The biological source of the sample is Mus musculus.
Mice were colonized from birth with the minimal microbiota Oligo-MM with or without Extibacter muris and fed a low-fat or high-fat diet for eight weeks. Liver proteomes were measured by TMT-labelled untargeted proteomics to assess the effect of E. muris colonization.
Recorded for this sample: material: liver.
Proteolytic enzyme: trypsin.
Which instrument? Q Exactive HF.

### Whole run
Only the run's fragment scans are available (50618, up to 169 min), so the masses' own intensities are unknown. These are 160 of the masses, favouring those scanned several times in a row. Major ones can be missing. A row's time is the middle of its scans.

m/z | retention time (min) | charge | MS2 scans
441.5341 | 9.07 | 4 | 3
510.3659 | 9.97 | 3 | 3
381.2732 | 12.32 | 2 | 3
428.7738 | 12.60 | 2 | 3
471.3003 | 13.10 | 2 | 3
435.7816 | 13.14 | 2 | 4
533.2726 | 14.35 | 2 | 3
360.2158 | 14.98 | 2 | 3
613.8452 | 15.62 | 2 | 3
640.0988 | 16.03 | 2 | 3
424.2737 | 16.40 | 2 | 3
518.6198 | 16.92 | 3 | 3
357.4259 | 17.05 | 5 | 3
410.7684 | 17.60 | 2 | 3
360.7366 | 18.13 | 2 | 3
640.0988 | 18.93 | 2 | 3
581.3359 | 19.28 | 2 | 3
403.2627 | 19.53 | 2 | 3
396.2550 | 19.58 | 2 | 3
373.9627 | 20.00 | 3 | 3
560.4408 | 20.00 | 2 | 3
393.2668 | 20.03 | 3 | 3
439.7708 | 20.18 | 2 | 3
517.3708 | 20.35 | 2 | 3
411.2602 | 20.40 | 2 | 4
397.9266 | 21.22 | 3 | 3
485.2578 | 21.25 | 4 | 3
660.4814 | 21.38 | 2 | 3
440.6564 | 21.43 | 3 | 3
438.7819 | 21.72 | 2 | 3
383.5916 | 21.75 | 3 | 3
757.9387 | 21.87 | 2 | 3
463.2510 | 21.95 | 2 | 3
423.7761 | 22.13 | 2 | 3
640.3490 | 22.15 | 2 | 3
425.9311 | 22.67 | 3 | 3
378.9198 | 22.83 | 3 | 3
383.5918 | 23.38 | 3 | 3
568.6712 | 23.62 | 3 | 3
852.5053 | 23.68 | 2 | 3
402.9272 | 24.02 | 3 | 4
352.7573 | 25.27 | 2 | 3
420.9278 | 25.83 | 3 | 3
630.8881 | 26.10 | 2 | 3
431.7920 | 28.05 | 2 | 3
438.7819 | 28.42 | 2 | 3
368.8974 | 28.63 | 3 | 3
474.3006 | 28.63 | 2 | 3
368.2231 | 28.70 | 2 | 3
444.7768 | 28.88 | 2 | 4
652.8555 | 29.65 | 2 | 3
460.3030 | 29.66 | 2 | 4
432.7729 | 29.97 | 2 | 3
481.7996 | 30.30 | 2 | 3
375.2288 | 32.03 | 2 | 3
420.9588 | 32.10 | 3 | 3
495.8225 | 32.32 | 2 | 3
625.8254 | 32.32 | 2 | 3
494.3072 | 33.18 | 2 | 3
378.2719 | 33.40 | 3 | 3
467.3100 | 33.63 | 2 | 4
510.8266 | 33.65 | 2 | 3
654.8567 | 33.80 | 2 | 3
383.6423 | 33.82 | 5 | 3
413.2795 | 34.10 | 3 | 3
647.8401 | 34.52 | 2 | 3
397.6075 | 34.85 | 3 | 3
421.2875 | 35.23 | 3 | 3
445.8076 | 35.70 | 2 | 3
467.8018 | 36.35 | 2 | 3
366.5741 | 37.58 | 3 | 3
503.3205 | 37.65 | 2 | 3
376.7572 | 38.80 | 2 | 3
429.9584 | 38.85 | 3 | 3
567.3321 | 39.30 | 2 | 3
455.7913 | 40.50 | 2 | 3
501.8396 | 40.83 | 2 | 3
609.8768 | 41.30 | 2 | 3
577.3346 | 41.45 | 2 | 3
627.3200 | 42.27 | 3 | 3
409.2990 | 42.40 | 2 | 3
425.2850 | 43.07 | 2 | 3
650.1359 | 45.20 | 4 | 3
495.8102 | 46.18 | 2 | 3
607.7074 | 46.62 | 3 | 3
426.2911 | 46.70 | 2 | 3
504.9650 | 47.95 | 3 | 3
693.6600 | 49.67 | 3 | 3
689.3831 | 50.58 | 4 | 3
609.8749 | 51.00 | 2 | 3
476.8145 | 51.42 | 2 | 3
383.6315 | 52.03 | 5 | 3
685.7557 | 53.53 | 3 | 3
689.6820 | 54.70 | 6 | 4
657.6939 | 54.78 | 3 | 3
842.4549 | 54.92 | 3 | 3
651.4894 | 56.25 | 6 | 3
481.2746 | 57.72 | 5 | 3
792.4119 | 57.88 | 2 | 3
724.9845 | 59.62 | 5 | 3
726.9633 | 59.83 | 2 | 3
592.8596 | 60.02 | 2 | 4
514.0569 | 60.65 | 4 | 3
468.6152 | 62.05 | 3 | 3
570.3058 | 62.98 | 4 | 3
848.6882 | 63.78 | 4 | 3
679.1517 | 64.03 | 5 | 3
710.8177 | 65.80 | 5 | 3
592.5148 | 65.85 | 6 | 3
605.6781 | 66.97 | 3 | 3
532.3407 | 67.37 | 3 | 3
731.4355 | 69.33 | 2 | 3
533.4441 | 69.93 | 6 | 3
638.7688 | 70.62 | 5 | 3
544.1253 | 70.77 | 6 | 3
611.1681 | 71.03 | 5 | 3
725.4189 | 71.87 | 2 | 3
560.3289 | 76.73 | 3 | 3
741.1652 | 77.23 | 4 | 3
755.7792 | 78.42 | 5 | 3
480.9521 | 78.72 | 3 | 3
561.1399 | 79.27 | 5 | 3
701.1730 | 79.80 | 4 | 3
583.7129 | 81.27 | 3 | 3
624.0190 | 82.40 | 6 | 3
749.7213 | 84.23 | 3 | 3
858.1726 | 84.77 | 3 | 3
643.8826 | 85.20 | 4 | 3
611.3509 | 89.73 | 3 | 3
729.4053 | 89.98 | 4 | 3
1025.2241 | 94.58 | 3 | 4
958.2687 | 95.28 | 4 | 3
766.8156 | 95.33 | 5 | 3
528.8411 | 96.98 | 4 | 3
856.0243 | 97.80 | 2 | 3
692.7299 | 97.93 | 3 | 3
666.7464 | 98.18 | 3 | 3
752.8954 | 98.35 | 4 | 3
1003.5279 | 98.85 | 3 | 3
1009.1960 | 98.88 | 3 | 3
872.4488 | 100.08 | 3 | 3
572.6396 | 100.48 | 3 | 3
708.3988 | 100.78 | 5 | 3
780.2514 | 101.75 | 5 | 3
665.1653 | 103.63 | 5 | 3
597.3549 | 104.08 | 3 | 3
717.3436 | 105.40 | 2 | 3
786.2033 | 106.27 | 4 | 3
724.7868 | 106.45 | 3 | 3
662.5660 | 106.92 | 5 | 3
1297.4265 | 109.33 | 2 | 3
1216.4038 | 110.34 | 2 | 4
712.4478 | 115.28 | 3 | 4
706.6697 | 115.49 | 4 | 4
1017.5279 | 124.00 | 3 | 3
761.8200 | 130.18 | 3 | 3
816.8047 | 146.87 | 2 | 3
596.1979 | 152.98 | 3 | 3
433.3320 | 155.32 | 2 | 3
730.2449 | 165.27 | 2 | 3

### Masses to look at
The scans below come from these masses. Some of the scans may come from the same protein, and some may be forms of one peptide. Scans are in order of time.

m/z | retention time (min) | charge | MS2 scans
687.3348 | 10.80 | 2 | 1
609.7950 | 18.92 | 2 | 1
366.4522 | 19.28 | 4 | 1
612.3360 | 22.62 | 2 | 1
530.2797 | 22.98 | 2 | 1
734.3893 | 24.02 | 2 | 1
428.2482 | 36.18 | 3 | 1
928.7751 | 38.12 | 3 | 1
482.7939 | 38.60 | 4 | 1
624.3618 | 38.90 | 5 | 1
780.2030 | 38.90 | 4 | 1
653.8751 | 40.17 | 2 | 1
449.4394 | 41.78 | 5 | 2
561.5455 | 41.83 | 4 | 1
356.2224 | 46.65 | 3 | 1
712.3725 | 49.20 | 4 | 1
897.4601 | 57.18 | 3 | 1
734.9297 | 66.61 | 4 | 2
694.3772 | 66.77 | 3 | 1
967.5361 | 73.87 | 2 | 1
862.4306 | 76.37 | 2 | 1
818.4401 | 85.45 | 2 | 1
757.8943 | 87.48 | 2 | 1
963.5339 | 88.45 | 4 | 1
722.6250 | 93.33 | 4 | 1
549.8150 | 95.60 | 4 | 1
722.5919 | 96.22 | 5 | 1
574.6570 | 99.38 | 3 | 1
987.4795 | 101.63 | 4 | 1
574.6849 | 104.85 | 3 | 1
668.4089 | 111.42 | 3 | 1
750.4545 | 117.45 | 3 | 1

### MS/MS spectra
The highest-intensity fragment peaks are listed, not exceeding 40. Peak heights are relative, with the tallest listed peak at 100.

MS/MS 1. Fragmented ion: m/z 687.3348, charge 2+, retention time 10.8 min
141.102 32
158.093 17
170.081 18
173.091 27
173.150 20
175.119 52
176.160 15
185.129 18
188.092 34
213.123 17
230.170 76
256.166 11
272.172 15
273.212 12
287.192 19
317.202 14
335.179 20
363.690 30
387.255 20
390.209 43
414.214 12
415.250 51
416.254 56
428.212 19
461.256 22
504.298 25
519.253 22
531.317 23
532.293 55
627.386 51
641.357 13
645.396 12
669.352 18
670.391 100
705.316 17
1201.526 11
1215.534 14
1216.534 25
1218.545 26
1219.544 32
Fragment assignments: {"y1-NH3": 158.093, "y1": 175.119, "intact tag": 230.170, "b1": 317.202, "b6^2+": 363.690, "y4": 390.209, "b7^2+": 428.212, "b3": 461.256, "a4": 504.298, "y5": 519.253, "b4": 532.293, "a5": 641.357, "b5": 669.352, "y7": 705.316}
Peptide call: (tmt)-SSGAHGEEGSAR - secure, 99%
Protein: Cytochrome c oxidase subunit 6A1, mitochondrial (Cox6a1, P43024)

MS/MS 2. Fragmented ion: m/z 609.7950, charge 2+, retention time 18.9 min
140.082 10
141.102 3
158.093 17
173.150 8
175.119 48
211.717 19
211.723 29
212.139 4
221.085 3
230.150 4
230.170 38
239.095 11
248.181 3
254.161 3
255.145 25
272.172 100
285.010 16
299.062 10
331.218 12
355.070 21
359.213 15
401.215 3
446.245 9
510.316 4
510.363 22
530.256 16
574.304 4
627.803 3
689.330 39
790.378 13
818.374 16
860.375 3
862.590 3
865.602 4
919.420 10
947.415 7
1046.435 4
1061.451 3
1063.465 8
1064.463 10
Fragment assignments: {"y1-NH3": 158.093, "y1": 175.119, "intact tag": 230.170, "y2-H2O": 254.161, "y2-NH3": 255.145, "y2": 272.172, "a1": 331.218, "b1": 359.213, "y3": 401.215, "b2": 446.245, "y4": 530.256, "b3": 574.304, "b4": 689.330, "a5": 790.378, "b5": 818.374, "y7": 860.375, "a6": 919.420, "b6": 947.415}
Peptide call: (tmt)-ESQDEEPR - secure, 99%
Protein: Epidermal growth factor receptor kinase substrate 8-like protein 2 (Eps8l2, Q99K30)

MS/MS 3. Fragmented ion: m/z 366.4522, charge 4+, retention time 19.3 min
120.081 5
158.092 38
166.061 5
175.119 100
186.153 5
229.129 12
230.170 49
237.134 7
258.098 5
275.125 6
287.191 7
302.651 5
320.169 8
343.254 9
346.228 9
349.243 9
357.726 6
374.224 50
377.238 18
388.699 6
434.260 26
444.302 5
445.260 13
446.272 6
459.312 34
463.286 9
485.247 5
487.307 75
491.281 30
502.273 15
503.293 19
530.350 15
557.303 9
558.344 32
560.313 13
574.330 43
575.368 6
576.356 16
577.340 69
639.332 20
Fragment assignments: {"imm. F": 120.081, "y1-NH3": 158.092, "y1": 175.119, "intact tag": 230.170, "y5^2+": 320.169, "a1": 349.243, "b1": 377.238, "y6^2+": 388.699, "b2": 434.260, "a3": 463.286, "y4-NH3": 485.247, "b3": 491.281, "y4": 502.273, "y5": 639.332}
Peptide call: (tmt)-FGGPVHHQAQR - secure, 99%
Protein: ELAV-like protein 1 (Elavl1, P70372)

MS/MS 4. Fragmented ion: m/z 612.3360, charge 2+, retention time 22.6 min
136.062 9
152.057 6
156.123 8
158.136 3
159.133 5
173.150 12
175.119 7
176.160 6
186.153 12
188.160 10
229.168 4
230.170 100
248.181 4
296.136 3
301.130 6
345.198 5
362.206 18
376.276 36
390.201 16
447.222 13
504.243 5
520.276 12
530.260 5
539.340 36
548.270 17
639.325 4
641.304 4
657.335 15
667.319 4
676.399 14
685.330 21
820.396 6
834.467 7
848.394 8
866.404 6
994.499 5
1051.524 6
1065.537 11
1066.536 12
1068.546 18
Fragment assignments: {"intact tag": 230.170, "int. GGW": 301.130, "a1": 362.206, "y1": 376.276, "b1": 390.201, "b2": 447.222, "b3": 504.243, "a6": 820.396, "y6": 834.467, "b6": 848.394}
Peptide call: (tmt)-C(cam)GGWSAK(tmt) - probable, 95%
Protein: Fibrocystin-L (Pkhd1l1, Q80ZA4)

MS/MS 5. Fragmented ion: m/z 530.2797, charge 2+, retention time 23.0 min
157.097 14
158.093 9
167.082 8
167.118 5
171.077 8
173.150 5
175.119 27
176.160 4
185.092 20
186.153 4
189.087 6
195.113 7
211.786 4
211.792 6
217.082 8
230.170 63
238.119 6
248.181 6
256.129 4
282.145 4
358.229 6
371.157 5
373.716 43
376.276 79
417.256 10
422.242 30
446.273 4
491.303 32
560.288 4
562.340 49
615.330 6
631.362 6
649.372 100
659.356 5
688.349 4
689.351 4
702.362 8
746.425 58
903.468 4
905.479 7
Fragment assignments: {"int. PS-CO": 157.097, "int. PS-H2O": 167.082, "int. PP-CO": 167.118, "int. PS": 185.092, "a2": 189.087, "int. PP": 195.113, "b2": 217.082, "intact tag": 230.170, "int. PSA-H2O": 238.119, "int. PSA": 256.129, "int. PPS": 282.145, "int. PSAD": 371.157, "y5^2+": 373.716, "y1": 376.276, "y6^2+": 422.242, "y2": 491.303, "y3": 562.340, "y4-H2O": 631.362, "y4": 649.372, "y5": 746.425}
Peptide call: TDPPSADK(tmt) - secure, 99%
Protein: GrpE protein homolog 1, mitochondrial (Grpel1, Q99LP6)

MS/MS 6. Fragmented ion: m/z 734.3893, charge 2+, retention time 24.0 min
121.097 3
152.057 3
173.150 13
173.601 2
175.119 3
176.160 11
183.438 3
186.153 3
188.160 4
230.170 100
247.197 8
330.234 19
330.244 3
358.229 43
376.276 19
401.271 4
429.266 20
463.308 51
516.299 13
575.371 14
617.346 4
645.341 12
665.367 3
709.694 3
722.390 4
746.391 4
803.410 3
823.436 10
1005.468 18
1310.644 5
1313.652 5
Fragment assignments: {"intact tag": 230.170, "a1": 330.234, "b1": 358.229, "y1": 376.276, "a2": 401.271, "b2": 429.266, "y2": 463.308, "b3": 516.299, "a4": 617.346, "b4": 645.341, "y4": 665.367, "y5": 722.390, "b5": 746.391, "b6": 803.410, "y6": 823.436, "b8": 1005.468}
Peptide call: (tmt)-QASETGSDSK(tmt) - secure, 99%
Protein: Protocadherin 1 (Pcdh1, F7BJK1)

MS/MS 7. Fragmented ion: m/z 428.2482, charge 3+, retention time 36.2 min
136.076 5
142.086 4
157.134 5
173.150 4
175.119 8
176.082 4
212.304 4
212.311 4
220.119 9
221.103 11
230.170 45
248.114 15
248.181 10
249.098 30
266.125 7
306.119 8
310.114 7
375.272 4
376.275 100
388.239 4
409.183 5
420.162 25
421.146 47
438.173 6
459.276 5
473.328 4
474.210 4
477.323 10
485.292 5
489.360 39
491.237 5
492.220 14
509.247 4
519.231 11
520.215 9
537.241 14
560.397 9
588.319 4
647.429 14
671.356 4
Fragment assignments: {"intact tag": 230.170, "b2-H2O": 248.114, "b2-NH3": 249.098, "b2": 266.125, "b3-NH3": 306.119, "int. HGD": 310.114, "y1": 376.275, "int. HGDV": 409.183, "b4-H2O": 420.162, "b4-NH3": 421.146, "b4": 438.173, "y2": 489.360, "a5": 509.247, "b5-H2O": 519.231, "b5-NH3": 520.215, "b5": 537.241, "y3": 560.397, "y4": 647.429}
Peptide call: QHGDVVSAIK(tmt) - secure, 99%
Protein: Na(+)/H(+) exchange regulatory cofactor NHE-RF1 (Nherf1, P70441)

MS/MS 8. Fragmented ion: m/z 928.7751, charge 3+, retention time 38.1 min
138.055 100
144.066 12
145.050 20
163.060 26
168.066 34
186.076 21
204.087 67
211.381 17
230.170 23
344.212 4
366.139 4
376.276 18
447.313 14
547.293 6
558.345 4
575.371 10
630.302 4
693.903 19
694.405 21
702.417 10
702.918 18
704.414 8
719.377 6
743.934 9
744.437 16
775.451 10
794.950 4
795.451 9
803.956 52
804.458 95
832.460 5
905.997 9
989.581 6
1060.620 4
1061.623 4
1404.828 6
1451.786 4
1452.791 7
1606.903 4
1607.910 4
Fragment assignments: {"HexNAc fragment": 138.055, "HexNAc fragment": 144.066, "HexNAc-2H2O": 168.066, "HexNAc-H2O": 186.076, "HexNAc": 204.087, "intact tag": 230.170, "b1": 344.212, "HexHexNAc": 366.139, "y1": 376.276, "y2": 447.313, "y3-NH3": 558.345, "y3": 575.371, "Y0^2+": 702.417, "Y0^2+ M+1": 702.918, "y4": 704.414, "y5": 775.451, "Y1^2+": 803.956, "Y1^2+ M+1": 804.458, "y7": 989.581, "y8": 1060.620, "y8 M+1": 1061.623, "Y1": 1606.903, "Y1 M+1": 1607.910}
Peptide call: (tmt)-N(HexNAc2Hex6)ATLAEQAK(tmt) with an M+2 precursor - probable, 90%
Protein: Hypoxia up-regulated protein 1 (Hyou1, Q9JKR6)

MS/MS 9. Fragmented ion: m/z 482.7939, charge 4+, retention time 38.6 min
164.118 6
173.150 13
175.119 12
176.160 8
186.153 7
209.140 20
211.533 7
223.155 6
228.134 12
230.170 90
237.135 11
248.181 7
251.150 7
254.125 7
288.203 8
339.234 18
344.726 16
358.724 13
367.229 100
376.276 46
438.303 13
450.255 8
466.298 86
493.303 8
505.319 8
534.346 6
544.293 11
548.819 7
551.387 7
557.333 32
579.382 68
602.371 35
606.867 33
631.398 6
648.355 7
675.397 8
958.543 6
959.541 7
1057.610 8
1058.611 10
Fragment assignments: {"int. HV-CO": 209.140, "int. LH-CO": 223.155, "int. VQ": 228.134, "intact tag": 230.170, "int. HV": 237.135, "int. LH": 251.150, "a1": 339.234, "b4^2+": 358.724, "b1": 367.229, "y1": 376.276, "a2": 438.303, "b2": 466.298, "y6^2+": 493.303, "y2": 505.319, "y7-NH3^2+": 548.819, "a3": 551.387, "y7^2+": 557.333, "b3": 579.382, "y3": 602.371, "y8^2+": 606.867, "y9^2+": 675.397}
Peptide call: (tmt)-HVLHVQLNRPEK(tmt) - secure, 99%
Protein: Delta(3,5)-Delta(2,4)-dienoyl-CoA isomerase, mitochondrial (Ech1, O35459)

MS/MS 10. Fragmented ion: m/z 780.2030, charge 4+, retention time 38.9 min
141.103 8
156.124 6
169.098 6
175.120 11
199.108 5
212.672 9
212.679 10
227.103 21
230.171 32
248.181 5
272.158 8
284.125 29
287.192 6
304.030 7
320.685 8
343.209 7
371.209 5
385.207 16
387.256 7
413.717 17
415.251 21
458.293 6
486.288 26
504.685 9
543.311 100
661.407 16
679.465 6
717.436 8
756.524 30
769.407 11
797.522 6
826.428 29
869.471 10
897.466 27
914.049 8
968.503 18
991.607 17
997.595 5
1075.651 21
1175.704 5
Fragment assignments: {"int. AP-CO": 141.103, "int. AP": 169.098, "y1": 175.120, "int. PE-CO": 199.108, "int. PE": 227.103, "intact tag": 230.171, "int. GPE": 284.125, "b1": 287.192, "y3": 343.209, "a2": 387.256, "b2": 415.251, "a3": 458.293, "b3": 486.288, "y7^3+": 504.685, "b4": 543.311, "y11^3+": 661.407, "y13^3+": 717.436, "y7^2+": 756.524, "b6": 769.407, "y5": 797.522, "b7": 826.428, "a8": 869.471, "b8": 897.466, "b9": 968.503, "y11^2+": 991.607, "y13^2+": 1075.651}
Peptide call: (tmt)-GQAGPEGAAPAPEEDK(tmt)K(tmt)PK(tmt)PAR - secure, 99%
Protein: Hypoxia up-regulated protein 1 (Hyou1, Q9JKR6)

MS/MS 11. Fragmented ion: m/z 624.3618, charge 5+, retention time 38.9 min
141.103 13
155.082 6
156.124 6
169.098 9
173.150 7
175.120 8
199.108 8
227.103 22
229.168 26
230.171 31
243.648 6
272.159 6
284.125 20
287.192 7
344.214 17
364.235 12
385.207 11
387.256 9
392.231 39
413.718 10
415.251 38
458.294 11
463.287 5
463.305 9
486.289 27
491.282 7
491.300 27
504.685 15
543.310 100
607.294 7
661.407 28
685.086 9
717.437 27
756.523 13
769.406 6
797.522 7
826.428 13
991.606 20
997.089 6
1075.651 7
The same neutral mass as scan 10, in a different charge state and at about the same time. The peaks in common include that scan's y1, y5, y7^2+, y7^3+, y11^2+, y11^3+, y13^2+ and y13^3+.
Fragment assignments: {"int. AP-CO": 141.103, "int. GP": 155.082, "int. AP": 169.098, "y1": 175.120, "int. PE-CO": 199.108, "int. PE": 227.103, "intact tag": 230.171, "int. GPE": 284.125, "b1": 287.192, "a2": 387.256, "b2": 415.251, "a3": 458.294, "b3": 486.289, "y7^3+": 504.685, "b4": 543.310, "y11^3+": 661.407, "y12^3+": 685.086, "y13^3+": 717.437, "y7^2+": 756.523, "b6": 769.406, "y5": 797.522, "b7": 826.428, "y11^2+": 991.606, "y13^2+": 1075.651}
Peptide call: (tmt)-GQAGPEGAAPAPEEDK(tmt)K(tmt)PK(tmt)PAR - secure, 99%
Protein: Hypoxia up-regulated protein 1 (Hyou1, Q9JKR6)

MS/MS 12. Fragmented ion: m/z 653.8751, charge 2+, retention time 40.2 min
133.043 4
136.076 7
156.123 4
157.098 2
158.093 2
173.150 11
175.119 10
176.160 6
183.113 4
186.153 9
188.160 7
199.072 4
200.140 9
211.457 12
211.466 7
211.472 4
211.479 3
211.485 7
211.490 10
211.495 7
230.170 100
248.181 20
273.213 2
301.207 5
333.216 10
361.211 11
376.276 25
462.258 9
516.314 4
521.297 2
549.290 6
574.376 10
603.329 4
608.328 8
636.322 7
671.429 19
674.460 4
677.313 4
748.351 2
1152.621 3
Fragment assignments: {"intact tag": 230.170, "a1": 333.216, "b1": 361.211, "y1": 376.276, "b2": 462.258, "a3": 521.297, "b3": 549.290, "y3": 574.376, "a4": 608.328, "b4": 636.322, "y4": 671.429}
Peptide call: (tmt)-MTSSPPTK(tmt) - secure, 99%
Protein: G-rich sequence factor 1 (Grsf1, Q8C5Q4)

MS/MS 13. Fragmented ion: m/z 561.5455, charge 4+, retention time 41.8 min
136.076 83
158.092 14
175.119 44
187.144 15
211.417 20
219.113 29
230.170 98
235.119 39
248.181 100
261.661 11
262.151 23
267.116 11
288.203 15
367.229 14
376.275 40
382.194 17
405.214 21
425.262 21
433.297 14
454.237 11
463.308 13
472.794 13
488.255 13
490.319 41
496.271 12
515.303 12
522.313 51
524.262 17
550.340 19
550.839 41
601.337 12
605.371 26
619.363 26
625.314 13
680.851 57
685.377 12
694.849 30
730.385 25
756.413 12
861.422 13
Fragment assignments: {"imm. Y": 136.076, "y1-NH3": 158.092, "y1": 175.119, "intact tag": 230.170, "y4^2+": 261.661, "y2": 288.203, "b1": 367.229, "b7^3+": 382.194, "y3": 425.262, "b2": 496.271, "y4": 522.313, "b6^2+": 524.262, "b3": 625.314, "y5": 685.377, "b9^2+": 694.849, "y6": 756.413}
Peptide call: (tmt)-HEEHERPPFVAYPHLR - secure, 99%
Protein: Cytochrome c oxidase subunit 6A1, mitochondrial (Cox6a1, P43024)

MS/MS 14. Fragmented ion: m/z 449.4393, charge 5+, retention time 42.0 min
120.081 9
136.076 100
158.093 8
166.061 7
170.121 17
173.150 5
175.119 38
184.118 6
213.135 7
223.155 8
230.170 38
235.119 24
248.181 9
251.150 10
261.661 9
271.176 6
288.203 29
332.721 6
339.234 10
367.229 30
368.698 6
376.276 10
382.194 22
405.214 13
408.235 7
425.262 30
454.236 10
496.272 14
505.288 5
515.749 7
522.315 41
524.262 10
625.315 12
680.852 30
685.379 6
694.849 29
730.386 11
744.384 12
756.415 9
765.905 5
The same neutral mass as scan 13, in a different charge state and at about the same time. Recurring here: scan 13's b9^2+, y1, y2, y3, y4, y4^2+, y5 and y6.
Fragment assignments: {"imm. F": 120.081, "imm. Y": 136.076, "y1-NH3": 158.093, "y1": 175.119, "b1^2+": 184.118, "y3^2+": 213.135, "int. HL-CO": 223.155, "intact tag": 230.170, "int. PH": 235.119, "int. HL": 251.150, "y4^2+": 261.661, "y2-NH3": 271.176, "y2": 288.203, "a1": 339.234, "b1": 367.229, "b7^3+": 382.194, "y3-NH3": 408.235, "y3": 425.262, "b2": 496.272, "y4-NH3": 505.288, "b6-NH3^2+": 515.749, "y4": 522.315, "b6^2+": 524.262, "b3": 625.315, "y5": 685.379, "b9^2+": 694.849, "b10^2+": 744.384, "y6": 756.415}
Peptide call: (tmt)-HEEHERPPFVAYPHLR - secure, 99%
Protein: Cytochrome c oxidase subunit 6A1, mitochondrial (Cox6a1, P43024)

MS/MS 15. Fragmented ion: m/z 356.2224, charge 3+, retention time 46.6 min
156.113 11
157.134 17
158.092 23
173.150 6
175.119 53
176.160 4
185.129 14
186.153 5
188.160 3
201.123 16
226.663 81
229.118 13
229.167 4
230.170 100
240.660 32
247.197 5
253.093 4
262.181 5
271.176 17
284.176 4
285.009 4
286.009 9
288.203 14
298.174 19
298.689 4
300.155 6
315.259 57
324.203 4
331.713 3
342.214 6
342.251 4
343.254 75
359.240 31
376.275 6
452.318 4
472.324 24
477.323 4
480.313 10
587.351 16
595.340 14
Fragment assignments: {"int. LA-CO": 157.134, "y1-NH3": 158.092, "y1": 175.119, "int. LA": 185.129, "int. DL-CO": 201.123, "int. DL": 229.118, "intact tag": 230.170, "b2^2+": 240.660, "int. HD": 253.093, "y2-NH3": 271.176, "y2": 288.203, "b3^2+": 298.174, "int. DLA": 300.155, "a1": 315.259, "y3-NH3": 342.214, "b1": 343.254, "y3": 359.240, "a2": 452.318, "y4": 472.324, "b2": 480.313, "y5": 587.351, "b3": 595.340}
Peptide call: (tmt)-IHDLALR - secure, 99%
Protein: Putative RNA-binding protein Luc7-like 1 (Luc7l, Q9CYI4)

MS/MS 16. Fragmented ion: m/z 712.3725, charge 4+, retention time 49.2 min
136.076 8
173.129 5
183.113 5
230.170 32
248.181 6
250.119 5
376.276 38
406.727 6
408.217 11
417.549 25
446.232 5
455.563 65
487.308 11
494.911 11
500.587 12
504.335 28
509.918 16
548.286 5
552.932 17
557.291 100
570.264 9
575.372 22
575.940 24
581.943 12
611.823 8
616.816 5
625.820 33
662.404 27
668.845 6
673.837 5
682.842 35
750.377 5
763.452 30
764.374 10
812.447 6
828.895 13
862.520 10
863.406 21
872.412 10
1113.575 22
Fragment assignments: {"imm. Y": 136.076, "intact tag": 230.170, "y1": 376.276, "b5^2+": 406.727, "b9^3+": 417.549, "b10^3+": 455.563, "y2-NH3": 487.308, "y2": 504.335, "b11^3+": 509.918, "b8-H2O^2+": 548.286, "b12^3+": 552.932, "b8^2+": 557.291, "y3": 575.372, "b13^3+": 581.943, "b9-H2O^2+": 616.816, "b9^2+": 625.820, "y4": 662.404, "b10-H2O^2+": 673.837, "b10^2+": 682.842, "y5": 763.452, "b11^2+": 764.374, "b5": 812.447, "b12^2+": 828.895, "y6": 862.520, "b13-H2O^2+": 863.406, "b13^2+": 872.412, "b8": 1113.575}
Peptide call: (tmt)-RAPEEVSDHNYESIQVTSAQK(tmt) - secure, 99%
Protein: Delta(3,5)-Delta(2,4)-dienoyl-CoA isomerase, mitochondrial (Ech1, O35459)

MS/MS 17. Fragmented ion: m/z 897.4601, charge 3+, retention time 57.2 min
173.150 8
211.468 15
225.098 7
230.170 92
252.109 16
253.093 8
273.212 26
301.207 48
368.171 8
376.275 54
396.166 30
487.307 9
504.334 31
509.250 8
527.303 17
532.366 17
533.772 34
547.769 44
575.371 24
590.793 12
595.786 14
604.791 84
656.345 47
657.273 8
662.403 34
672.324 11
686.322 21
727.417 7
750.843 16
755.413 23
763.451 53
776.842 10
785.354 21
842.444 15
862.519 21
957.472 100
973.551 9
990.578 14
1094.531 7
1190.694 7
Against scan 16, the neutral mass is about 156.10 Da lighter. Shared peaks include that scan's y1, y2, y3, y4, y5 and y6. Shifted by that mass, divided by the ion's charge: that scan's b5 to 656.345 (b4 here), b8 to 957.472 (b7 here), b9^2+ to 547.769 (b8^2+ here), b10^2+ to 604.791 (b9^2+ here), b11^2+ to 686.322 (b10^2+ here).
Fragment assignments: {"int. DH-CO": 225.098, "intact tag": 230.170, "int. HN": 252.109, "int. DH": 253.093, "a1": 273.212, "b1": 301.207, "y1": 376.275, "y2-NH3": 487.307, "y2": 504.334, "b3": 527.303, "b8^2+": 547.769, "y3": 575.371, "b9-H2O^2+": 595.786, "b9^2+": 604.791, "b4": 656.345, "int. PEEVSD": 657.273, "y4": 662.403, "b10^2+": 686.322, "a5": 727.417, "b11^2+": 750.843, "b5": 755.413, "y5": 763.451, "b12-H2O^2+": 785.354, "b6": 842.444, "y6": 862.519, "b7": 957.472, "y7-NH3": 973.551, "y7": 990.578, "b8": 1094.531, "y9": 1190.694}
Peptide call: (tmt)-APEEVSDHNYESIQVTSAQK(tmt) - secure, 99%
Protein: Delta(3,5)-Delta(2,4)-dienoyl-CoA isomerase, mitochondrial (Ech1, O35459)

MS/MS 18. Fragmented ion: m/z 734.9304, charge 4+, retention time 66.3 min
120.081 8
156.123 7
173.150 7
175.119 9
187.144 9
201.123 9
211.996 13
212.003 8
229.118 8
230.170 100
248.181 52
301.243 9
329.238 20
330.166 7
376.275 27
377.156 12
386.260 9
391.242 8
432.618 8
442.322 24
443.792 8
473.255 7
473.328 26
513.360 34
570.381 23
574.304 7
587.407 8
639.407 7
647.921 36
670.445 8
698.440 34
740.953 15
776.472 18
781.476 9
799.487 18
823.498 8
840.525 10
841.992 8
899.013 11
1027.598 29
Fragment assignments: {"int. LD-CO": 201.123, "int. LD": 229.118, "intact tag": 230.170, "a1": 301.243, "b1": 329.238, "int. TLD": 330.166, "y1": 376.275, "b2": 442.322, "y2": 473.328, "b3": 513.360, "b4": 570.381, "y7-NH3^2+": 639.407, "y7^2+": 647.921, "a5": 670.445, "b5": 698.440, "y9^2+": 740.953, "y10^2+": 776.472, "b6-H2O": 781.476, "b6": 799.487, "y5-NH3": 823.498, "y5": 840.525, "y11^2+": 841.992, "y12^2+": 899.013, "b8": 1027.598}
Peptide call: (tmt)-VLAGQTLDINMAGEPK(tmt)PNRPK(tmt) - secure, 99%
Protein: RNA-binding protein Raly (Raly, Q64012)

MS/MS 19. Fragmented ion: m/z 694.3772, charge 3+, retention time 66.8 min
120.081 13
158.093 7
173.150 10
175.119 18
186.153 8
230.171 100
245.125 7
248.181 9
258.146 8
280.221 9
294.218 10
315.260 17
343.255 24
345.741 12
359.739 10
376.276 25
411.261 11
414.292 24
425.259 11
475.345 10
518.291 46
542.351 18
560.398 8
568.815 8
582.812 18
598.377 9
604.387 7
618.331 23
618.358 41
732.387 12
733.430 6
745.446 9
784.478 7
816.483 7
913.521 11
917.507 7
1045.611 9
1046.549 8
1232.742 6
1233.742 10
Fragment assignments: {"y1-NH3": 158.093, "y1": 175.119, "intact tag": 230.171, "y2-NH3": 245.125, "int. SGL": 258.146, "b1^2+": 294.218, "b2^2+": 359.739, "b3^2+": 425.259, "b5^2+": 518.291, "b6^2+": 582.812, "b7^2+": 618.331, "y6": 618.358, "b9^2+": 732.387, "y9": 917.507, "y10": 1046.549}
Peptide call: (tmt)-K(tmt)MMADEALDSGLVSR - secure, 99%
Protein: Delta(3,5)-Delta(2,4)-dienoyl-CoA isomerase, mitochondrial (Ech1, O35459)
Probably co-isolated: (tmt)-IAQLEEVK(tmt) (2+, m/z 694.43): y1 376.276, b2 414.292, y2 475.345, b3 542.351, y3 604.387, y4 733.430, b5 784.478, b6 913.521, y7 1045.611

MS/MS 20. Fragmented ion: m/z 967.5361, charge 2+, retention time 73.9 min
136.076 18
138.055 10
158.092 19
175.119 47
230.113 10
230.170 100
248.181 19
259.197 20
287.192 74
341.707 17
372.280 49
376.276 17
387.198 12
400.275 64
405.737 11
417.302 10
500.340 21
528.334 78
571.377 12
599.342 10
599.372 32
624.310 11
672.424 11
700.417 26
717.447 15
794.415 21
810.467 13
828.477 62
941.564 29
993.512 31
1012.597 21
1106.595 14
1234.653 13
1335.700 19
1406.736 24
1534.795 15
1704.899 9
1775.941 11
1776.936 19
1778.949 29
Fragment assignments: {"imm. Y": 136.076, "y1-NH3": 158.092, "y1": 175.119, "int. TQ": 230.113, "intact tag": 230.170, "a1": 259.197, "b1": 287.192, "a2": 372.280, "y4-NH3": 387.198, "b2": 400.275, "a3": 500.340, "b3": 528.334, "a4": 571.377, "b4": 599.372, "y6": 624.310, "a5": 672.424, "b5": 700.417, "y8": 794.415, "b6-H2O": 810.467, "b6": 828.477, "b7": 941.564, "y10": 993.512, "b8": 1012.597, "y11": 1106.595, "y12": 1234.653, "y13": 1335.700, "y14": 1406.736, "y15": 1534.795}
Peptide call: (tmt)-GLQATQLAQGLGYTGAR - secure, 99%
Protein: Thiosulfate sulfurtransferase (rhodanese)-like domain containing 1 (Tstd1, E9PY03)

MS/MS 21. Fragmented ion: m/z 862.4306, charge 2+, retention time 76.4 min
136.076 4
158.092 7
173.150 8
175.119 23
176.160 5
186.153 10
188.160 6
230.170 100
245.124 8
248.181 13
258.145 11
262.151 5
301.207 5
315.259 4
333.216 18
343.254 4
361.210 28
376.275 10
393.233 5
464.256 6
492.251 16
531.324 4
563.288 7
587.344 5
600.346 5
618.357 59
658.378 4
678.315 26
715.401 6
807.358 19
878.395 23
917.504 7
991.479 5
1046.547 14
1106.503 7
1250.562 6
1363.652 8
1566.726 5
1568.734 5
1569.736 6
Relative to scan 19, the neutral mass is about 357.26 Da lighter. Shared peaks include that scan's y1, y6, y9 and y10.
Fragment assignments: {"y1-NH3": 158.092, "y1": 175.119, "intact tag": 230.170, "y2-NH3": 245.124, "int. SGL": 258.145, "y2": 262.151, "a1": 333.216, "b1": 361.210, "a2": 464.256, "b2": 492.251, "y5": 531.324, "b3": 563.288, "y6-H2O": 600.346, "y6": 618.357, "b4": 678.315, "b5": 807.358, "b6": 878.395, "y9": 917.504, "b7": 991.479, "y10": 1046.547, "b8": 1106.503, "b10": 1250.562, "b11": 1363.652}
Peptide call: (tmt)-MMADEALDSGLVSR - secure, 99%
Protein: Delta(3,5)-Delta(2,4)-dienoyl-CoA isomerase, mitochondrial (Ech1, O35459)

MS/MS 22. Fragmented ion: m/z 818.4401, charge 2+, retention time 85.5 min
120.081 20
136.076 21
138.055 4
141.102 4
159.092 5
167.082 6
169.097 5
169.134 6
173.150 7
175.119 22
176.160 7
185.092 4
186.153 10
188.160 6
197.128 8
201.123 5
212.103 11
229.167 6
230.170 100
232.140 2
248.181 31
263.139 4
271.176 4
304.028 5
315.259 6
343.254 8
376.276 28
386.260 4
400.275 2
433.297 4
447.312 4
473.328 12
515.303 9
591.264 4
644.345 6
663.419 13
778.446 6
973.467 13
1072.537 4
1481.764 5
Fragment assignments: {"imm. Y": 136.076, "y1": 175.119, "intact tag": 230.170, "y2-NH3": 271.176, "a1": 315.259, "b1": 343.254, "b2": 400.275, "b3": 515.303, "b4": 644.345, "y5": 663.419, "y6": 778.446, "b7": 973.467, "b8": 1072.537}
Peptide call: (tmt)-LGDEVDDVYLIR - secure, 99%
Protein: G-rich sequence factor 1 (Grsf1, Q8C5Q4)

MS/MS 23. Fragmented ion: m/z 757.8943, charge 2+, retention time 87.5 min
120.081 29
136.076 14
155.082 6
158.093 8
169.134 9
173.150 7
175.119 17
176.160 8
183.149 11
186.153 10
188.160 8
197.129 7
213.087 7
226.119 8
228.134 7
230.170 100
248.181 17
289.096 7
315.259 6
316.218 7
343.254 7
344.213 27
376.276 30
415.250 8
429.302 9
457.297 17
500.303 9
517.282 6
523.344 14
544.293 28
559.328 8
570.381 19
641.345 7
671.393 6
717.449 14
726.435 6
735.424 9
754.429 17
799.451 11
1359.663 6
Fragment assignments: {"imm. F": 120.081, "y1-NH3": 158.093, "y1": 175.119, "intact tag": 230.170, "a1": 316.218, "b1": 344.213, "a2": 429.302, "b2": 457.297, "b3": 570.381, "b4": 717.449}
Peptide call: (tmt)-NLIFFC(cam)QMGR - secure, 99%
Protein: Thiosulfate sulfurtransferase (rhodanese)-like domain containing 1 (Tstd1, E9PY03)
Probably co-isolated: (tmt)-NAEPLINLDVNNPDFK(tmt) (3+, m/z 757.75): y1 376.276, b2 415.250, y2 523.344, b3 544.293, b4 641.345, y4 735.424, b5 754.429

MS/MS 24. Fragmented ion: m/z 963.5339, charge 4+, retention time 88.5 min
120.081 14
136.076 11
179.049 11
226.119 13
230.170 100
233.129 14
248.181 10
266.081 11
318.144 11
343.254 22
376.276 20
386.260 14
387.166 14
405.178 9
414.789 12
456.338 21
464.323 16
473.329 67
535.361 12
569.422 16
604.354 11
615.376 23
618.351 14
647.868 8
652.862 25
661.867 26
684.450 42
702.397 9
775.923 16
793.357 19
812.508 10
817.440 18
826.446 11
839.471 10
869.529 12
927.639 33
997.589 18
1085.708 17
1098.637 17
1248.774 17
Fragment assignments: {"imm. F": 120.081, "imm. Y": 136.076, "intact tag": 230.170, "int. PYG": 318.144, "b1": 343.254, "y1": 376.276, "int. PYGS": 405.178, "b2": 456.338, "y4^2+": 464.323, "y2": 473.329, "b3": 569.422, "b9^2+": 618.351, "b10-H2O^2+": 652.862, "b10^2+": 661.867, "b4": 684.450, "b11-H2O^2+": 702.397, "b12^2+": 775.923, "b5": 812.508, "b13-H2O^2+": 817.440, "b13^2+": 826.446, "b6": 869.529, "y4": 927.639, "b7": 997.589, "y6": 1085.708, "b8": 1098.637, "y7": 1248.774}
Peptide call: (tmt)-ILLDQGQTHSVETPYGSVTFTVYGTPK(tmt)PK(tmt) - secure, 99%
Protein: Protein NDRG2 (Ndrg2, Q9QYG0)

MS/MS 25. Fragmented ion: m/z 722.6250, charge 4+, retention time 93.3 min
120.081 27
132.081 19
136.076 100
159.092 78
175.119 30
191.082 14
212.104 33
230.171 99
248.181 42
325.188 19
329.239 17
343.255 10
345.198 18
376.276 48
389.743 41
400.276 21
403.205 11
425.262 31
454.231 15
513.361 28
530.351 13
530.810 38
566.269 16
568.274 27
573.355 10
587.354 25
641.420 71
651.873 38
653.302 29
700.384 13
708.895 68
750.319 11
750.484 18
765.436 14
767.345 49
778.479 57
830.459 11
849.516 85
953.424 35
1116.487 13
Fragment assignments: {"imm. Y": 136.076, "imm. W": 159.092, "y1": 175.119, "int. PN": 212.104, "intact tag": 230.171, "int. PNL": 325.188, "b5^2+": 389.743, "b2": 400.276, "y3": 403.205, "b6^2+": 425.262, "int. PNLE": 454.231, "b3": 513.361, "b8^2+": 530.810, "y4": 566.269, "int. PNLEN": 568.274, "b9^2+": 587.354, "b4": 641.420, "b10^2+": 651.873, "y5": 653.302, "b11-NH3^2+": 700.384, "b11^2+": 708.895, "y6-NH3": 750.319, "a5": 750.484, "b12^2+": 765.436, "y6": 767.345, "b5": 778.479, "b6": 849.516, "y7": 953.424, "y8": 1116.487}
Peptide call: (tmt)-GIIQHAPNLENIELYWNSYNNR - secure, 99%
Protein: Protein NDRG2 (Ndrg2, Q9QYG0)

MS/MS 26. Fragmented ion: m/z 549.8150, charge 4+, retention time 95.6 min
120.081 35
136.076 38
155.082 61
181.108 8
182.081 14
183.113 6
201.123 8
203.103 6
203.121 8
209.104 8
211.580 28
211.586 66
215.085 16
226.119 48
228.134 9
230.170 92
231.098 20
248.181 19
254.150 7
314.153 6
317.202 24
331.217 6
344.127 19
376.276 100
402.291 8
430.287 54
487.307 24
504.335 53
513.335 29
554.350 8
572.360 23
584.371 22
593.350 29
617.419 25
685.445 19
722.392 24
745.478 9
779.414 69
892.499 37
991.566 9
Fragment assignments: {"imm. Y": 136.076, "int. TE-CO": 203.103, "int. VQ": 228.134, "intact tag": 230.170, "int. TE": 231.098, "b1": 317.202, "y1": 376.276, "a2": 402.291, "b2": 430.287, "y2-NH3": 487.307, "y2": 504.335, "b3": 593.350, "y3": 617.419, "b4": 722.392, "y4": 745.478, "b5": 779.414, "b6": 892.499, "b7": 991.566}
Peptide call: (tmt)-SLYEGLVMTEVQIQK(tmt) - secure, 98%
Protein: GrpE protein homolog 1, mitochondrial (Grpel1, Q99LP6)

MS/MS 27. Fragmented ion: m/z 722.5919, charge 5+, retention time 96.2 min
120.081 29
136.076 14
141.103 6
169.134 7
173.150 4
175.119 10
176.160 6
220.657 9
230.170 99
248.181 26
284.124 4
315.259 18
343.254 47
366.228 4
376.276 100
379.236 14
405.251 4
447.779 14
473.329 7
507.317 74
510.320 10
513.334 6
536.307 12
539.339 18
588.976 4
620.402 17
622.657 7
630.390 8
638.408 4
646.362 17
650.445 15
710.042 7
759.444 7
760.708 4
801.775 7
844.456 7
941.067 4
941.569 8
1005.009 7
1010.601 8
Fragment assignments: {"imm. F": 120.081, "intact tag": 230.170, "a1": 315.259, "b1": 343.254, "y1": 376.276, "y2": 507.317, "y3": 620.402, "b4": 650.445, "b13^2+": 941.067, "b13^2+ M+1": 941.569}
Peptide call: (tmt)-LPPIFAGNK(tmt)EELIHHMDEVNDELMK(tmt) with an M+2 precursor - favoured, 80%; (tmt)-LPPIFAGN(deam)K(tmt)EELIHHMDEVNDELMK(tmt) with an M+1 precursor - outside chance, 5%; another sequence or form - outside chance, 15%
The 1 Da shift has two readings: isotope or deamidation.
Protein: Epidermal growth factor receptor kinase substrate 8-like protein 2 (Eps8l2, Q99K30)

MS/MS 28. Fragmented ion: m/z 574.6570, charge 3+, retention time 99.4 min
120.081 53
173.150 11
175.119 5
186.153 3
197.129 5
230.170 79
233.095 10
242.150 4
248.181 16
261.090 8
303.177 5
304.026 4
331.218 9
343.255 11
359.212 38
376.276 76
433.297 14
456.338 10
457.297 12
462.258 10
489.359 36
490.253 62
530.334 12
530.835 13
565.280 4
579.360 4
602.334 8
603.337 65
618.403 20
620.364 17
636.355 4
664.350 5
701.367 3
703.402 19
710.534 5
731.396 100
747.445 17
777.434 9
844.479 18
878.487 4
Fragment assignments: {"intact tag": 230.170, "int. ME-CO": 233.095, "int. LQ": 242.150, "int. ME": 261.090, "a1": 331.218, "b1": 359.212, "y1": 376.276, "a2": 462.258, "y2": 489.359, "b2": 490.253, "b3": 603.337, "y3": 618.403, "a4": 703.402, "b4": 731.396, "y4": 747.445, "b5": 844.479, "y5": 878.487}
Peptide call: (tmt)-EMLQIMEEIK(tmt) - secure, 99%
Protein: Alanine--glyoxylate aminotransferase (Agxt, O35423)

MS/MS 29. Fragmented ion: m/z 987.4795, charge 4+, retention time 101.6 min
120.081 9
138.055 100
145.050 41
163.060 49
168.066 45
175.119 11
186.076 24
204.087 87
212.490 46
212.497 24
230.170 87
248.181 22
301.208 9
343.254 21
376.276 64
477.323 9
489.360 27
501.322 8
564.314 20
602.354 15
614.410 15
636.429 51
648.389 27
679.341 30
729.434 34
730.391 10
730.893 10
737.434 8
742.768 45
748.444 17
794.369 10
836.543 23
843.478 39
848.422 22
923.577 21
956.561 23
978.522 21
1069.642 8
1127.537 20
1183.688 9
Fragment assignments: nothing assigned
Peptide call: none found

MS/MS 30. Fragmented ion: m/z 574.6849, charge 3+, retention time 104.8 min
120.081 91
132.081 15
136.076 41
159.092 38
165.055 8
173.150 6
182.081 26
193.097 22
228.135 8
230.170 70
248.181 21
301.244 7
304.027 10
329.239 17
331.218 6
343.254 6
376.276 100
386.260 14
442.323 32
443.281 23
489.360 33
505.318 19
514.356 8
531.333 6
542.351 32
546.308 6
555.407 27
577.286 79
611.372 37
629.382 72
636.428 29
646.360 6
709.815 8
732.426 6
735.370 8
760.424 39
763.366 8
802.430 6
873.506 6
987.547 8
Fragment assignments: {"imm. F": 120.081, "int. LN": 228.135, "intact tag": 230.170, "y1": 376.276, "b2": 386.260, "b3": 443.281, "y2": 489.360, "a4": 514.356, "b4": 542.351, "b5-H2O": 611.372, "b5": 629.382, "y3": 636.428, "a6": 732.426, "b6": 760.424, "b7": 873.506, "b8": 987.547}
Peptide call: (tmt)-GVGVSMLNVFLK(tmt) - secure, 98%
Protein: Cytochrome c oxidase subunit 6A1, mitochondrial (Cox6a1, P43024)

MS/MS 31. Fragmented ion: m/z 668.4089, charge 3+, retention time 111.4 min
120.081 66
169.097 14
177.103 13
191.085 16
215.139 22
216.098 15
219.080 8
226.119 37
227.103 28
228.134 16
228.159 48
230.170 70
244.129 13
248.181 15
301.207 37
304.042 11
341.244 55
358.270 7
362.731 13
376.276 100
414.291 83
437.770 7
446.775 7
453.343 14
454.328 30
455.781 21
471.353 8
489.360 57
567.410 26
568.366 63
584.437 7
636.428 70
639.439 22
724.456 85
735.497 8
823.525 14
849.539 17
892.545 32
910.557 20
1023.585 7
Relative to scan 30, this peptide measures about 281.17 Da heavier. Shared peaks include that scan's y1, y2 and y3. Shifted by that mass: that scan's b3 to 724.456 (b6 here), b4 to 823.525 (b7 here), b5 to 910.557 (b8 here).
Fragment assignments: {"imm. F": 120.081, "int. SM-CO": 191.085, "int. SM": 219.080, "int. GVS-H2O": 226.119, "int. LN": 228.134, "intact tag": 230.170, "int. GVS": 244.129, "b1": 301.207, "y1": 376.276, "b2": 414.291, "y2": 489.360, "b4": 568.366, "y3": 636.428, "b6": 724.456, "y4": 735.497, "b7": 823.525, "y5": 849.539, "b8-H2O": 892.545, "b8": 910.557, "b9-H2O": 1023.585}
Peptide call: (tmt)-ALPGVGVSMLNVFLK(tmt) - secure, 99%
Protein: Cytochrome c oxidase subunit 6A1, mitochondrial (Cox6a1, P43024)

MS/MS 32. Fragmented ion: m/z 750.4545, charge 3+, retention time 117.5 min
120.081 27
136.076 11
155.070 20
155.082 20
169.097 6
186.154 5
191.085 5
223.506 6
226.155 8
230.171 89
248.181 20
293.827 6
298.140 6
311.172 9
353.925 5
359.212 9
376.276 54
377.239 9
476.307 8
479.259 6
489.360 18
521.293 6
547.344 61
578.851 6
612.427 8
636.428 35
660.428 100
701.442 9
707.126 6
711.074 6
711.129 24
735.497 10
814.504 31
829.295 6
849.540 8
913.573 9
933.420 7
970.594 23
Compared with scan 31, the neutral mass is about 246.14 Da heavier. Shared peaks include scan 31's y1, y2, y3, y4 and y5. Shifted by that mass: that scan's b1 to 547.344 (b3 here), b2 to 660.428 (b4 here), b4 to 814.504 (b6 here), b6 to 970.594 (b8 here).
Fragment assignments: {"imm. F": 120.081, "int. PG": 155.082, "intact tag": 230.171, "int. PGVG": 311.172, "y1": 376.276, "b1": 377.239, "b2": 476.307, "y2": 489.360, "b3": 547.344, "y3": 636.428, "b4": 660.428, "y4": 735.497, "b6": 814.504, "y5": 849.540, "b7": 913.573, "b8": 970.594}
Peptide call: (tmt)-FVALPGVGVSMLNVFLK(tmt) - secure, 99%
Protein: Cytochrome c oxidase subunit 6A1, mitochondrial (Cox6a1, P43024)

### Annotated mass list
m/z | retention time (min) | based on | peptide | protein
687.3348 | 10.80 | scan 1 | (tmt)-SSGAHGEEGSAR | Cox6a1
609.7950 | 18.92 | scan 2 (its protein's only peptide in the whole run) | (tmt)-ESQDEEPR | Eps8l2 (rests on one peptide)
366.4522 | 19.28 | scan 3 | (tmt)-FGGPVHHQAQR | Elavl1
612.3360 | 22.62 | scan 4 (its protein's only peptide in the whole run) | (tmt)-C(cam)GGWSAK(tmt) | Pkhd1l1 (rests on one peptide)
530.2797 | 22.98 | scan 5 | TDPPSADK(tmt) | Grpel1
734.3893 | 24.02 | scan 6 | (tmt)-QASETGSDSK(tmt) | Pcdh1
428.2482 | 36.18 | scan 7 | QHGDVVSAIK(tmt) | Nherf1
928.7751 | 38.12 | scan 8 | (tmt)-N(HexNAc2Hex6)ATLAEQAK(tmt) with an M+2 precursor | Hyou1
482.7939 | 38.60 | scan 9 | (tmt)-HVLHVQLNRPEK(tmt) | Ech1
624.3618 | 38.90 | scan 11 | (tmt)-GQAGPEGAAPAPEEDK(tmt)K(tmt)PK(tmt)PAR | Hyou1
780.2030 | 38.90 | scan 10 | (tmt)-GQAGPEGAAPAPEEDK(tmt)K(tmt)PK(tmt)PAR | Hyou1
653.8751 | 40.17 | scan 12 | (tmt)-MTSSPPTK(tmt) | Grsf1
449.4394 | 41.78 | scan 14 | (tmt)-HEEHERPPFVAYPHLR | Cox6a1
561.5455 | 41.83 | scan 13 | (tmt)-HEEHERPPFVAYPHLR | Cox6a1
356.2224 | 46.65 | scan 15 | (tmt)-IHDLALR | Luc7l
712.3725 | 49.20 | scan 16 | (tmt)-RAPEEVSDHNYESIQVTSAQK(tmt) | Ech1
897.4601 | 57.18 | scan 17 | (tmt)-APEEVSDHNYESIQVTSAQK(tmt) | Ech1
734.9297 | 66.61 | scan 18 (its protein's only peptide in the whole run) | (tmt)-VLAGQTLDINMAGEPK(tmt)PNRPK(tmt) | Raly (rests on one peptide)
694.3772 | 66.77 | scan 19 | (tmt)-K(tmt)MMADEALDSGLVSR | Ech1
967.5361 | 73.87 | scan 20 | (tmt)-GLQATQLAQGLGYTGAR | Tstd1
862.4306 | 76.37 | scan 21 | (tmt)-MMADEALDSGLVSR | Ech1
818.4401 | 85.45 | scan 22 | (tmt)-LGDEVDDVYLIR | Grsf1
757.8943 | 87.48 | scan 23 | (tmt)-NLIFFC(cam)QMGR | Tstd1
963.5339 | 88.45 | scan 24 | (tmt)-ILLDQGQTHSVETPYGSVTFTVYGTPK(tmt)PK(tmt) | Ndrg2
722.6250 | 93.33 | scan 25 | (tmt)-GIIQHAPNLENIELYWNSYNNR | Ndrg2
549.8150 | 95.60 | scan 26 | (tmt)-SLYEGLVMTEVQIQK(tmt) | Grpel1
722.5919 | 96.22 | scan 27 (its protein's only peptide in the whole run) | (tmt)-LPPIFAGNK(tmt)EELIHHMDEVNDELMK(tmt) with an M+2 precursor (uncertain) | Eps8l2 (rests on one peptide)
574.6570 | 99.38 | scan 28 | (tmt)-EMLQIMEEIK(tmt) | Agxt
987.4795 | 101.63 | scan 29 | unassigned | -
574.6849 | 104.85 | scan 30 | (tmt)-GVGVSMLNVFLK(tmt) | Cox6a1
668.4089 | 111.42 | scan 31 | (tmt)-ALPGVGVSMLNVFLK(tmt) | Cox6a1
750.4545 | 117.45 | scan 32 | (tmt)-FVALPGVGVSMLNVFLK(tmt) | Cox6a1

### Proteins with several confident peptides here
- Scans 1, 13, 14, 30, 31 and 32: 5 peptides of Cytochrome c oxidase subunit 6A1, mitochondrial (Cox6a1, P43024). These scans cover residues 27-38, 46-62 and 65-80 of its 111 residues.
- Scans 2 and 27: 2 peptides of Epidermal growth factor receptor kinase substrate 8-like protein 2 (Eps8l2, Q99K30). These scans cover residues 241-248 and 578-602 of its 729 residues.
- Scans 5 and 26: 2 peptides of GrpE protein homolog 1, mitochondrial (Grpel1, Q99LP6). These scans cover residues 51-58 and 139-153 of its 217 residues.
- Scans 8, 10 and 11: 2 peptides of Hypoxia up-regulated protein 1 (Hyou1, Q9JKR6). These scans cover residues 670-691 and 869-877 of its 999 residues.
- Scans 9, 16, 17, 19 and 21: 5 peptides of Delta(3,5)-Delta(2,4)-dienoyl-CoA isomerase, mitochondrial (Ech1, O35459). These scans cover residues 44-76 and 230-244 of its 327 residues.
- Scans 12 and 22: 2 peptides of G-rich sequence factor 1 (Grsf1, Q8C5Q4). These scans cover residues 141-152 and 340-347 of its 479 residues.
- Scans 20 and 23: 2 peptides of Thiosulfate sulfurtransferase (rhodanese)-like domain containing 1 (Tstd1, E9PY03). These scans cover residues 92-101 and 103-119 of its 133 residues.
- Scans 24 and 25: 2 peptides of Protein NDRG2 (Ndrg2, Q9QYG0). These scans cover residues 33-61 and 219-240 of its 371 residues.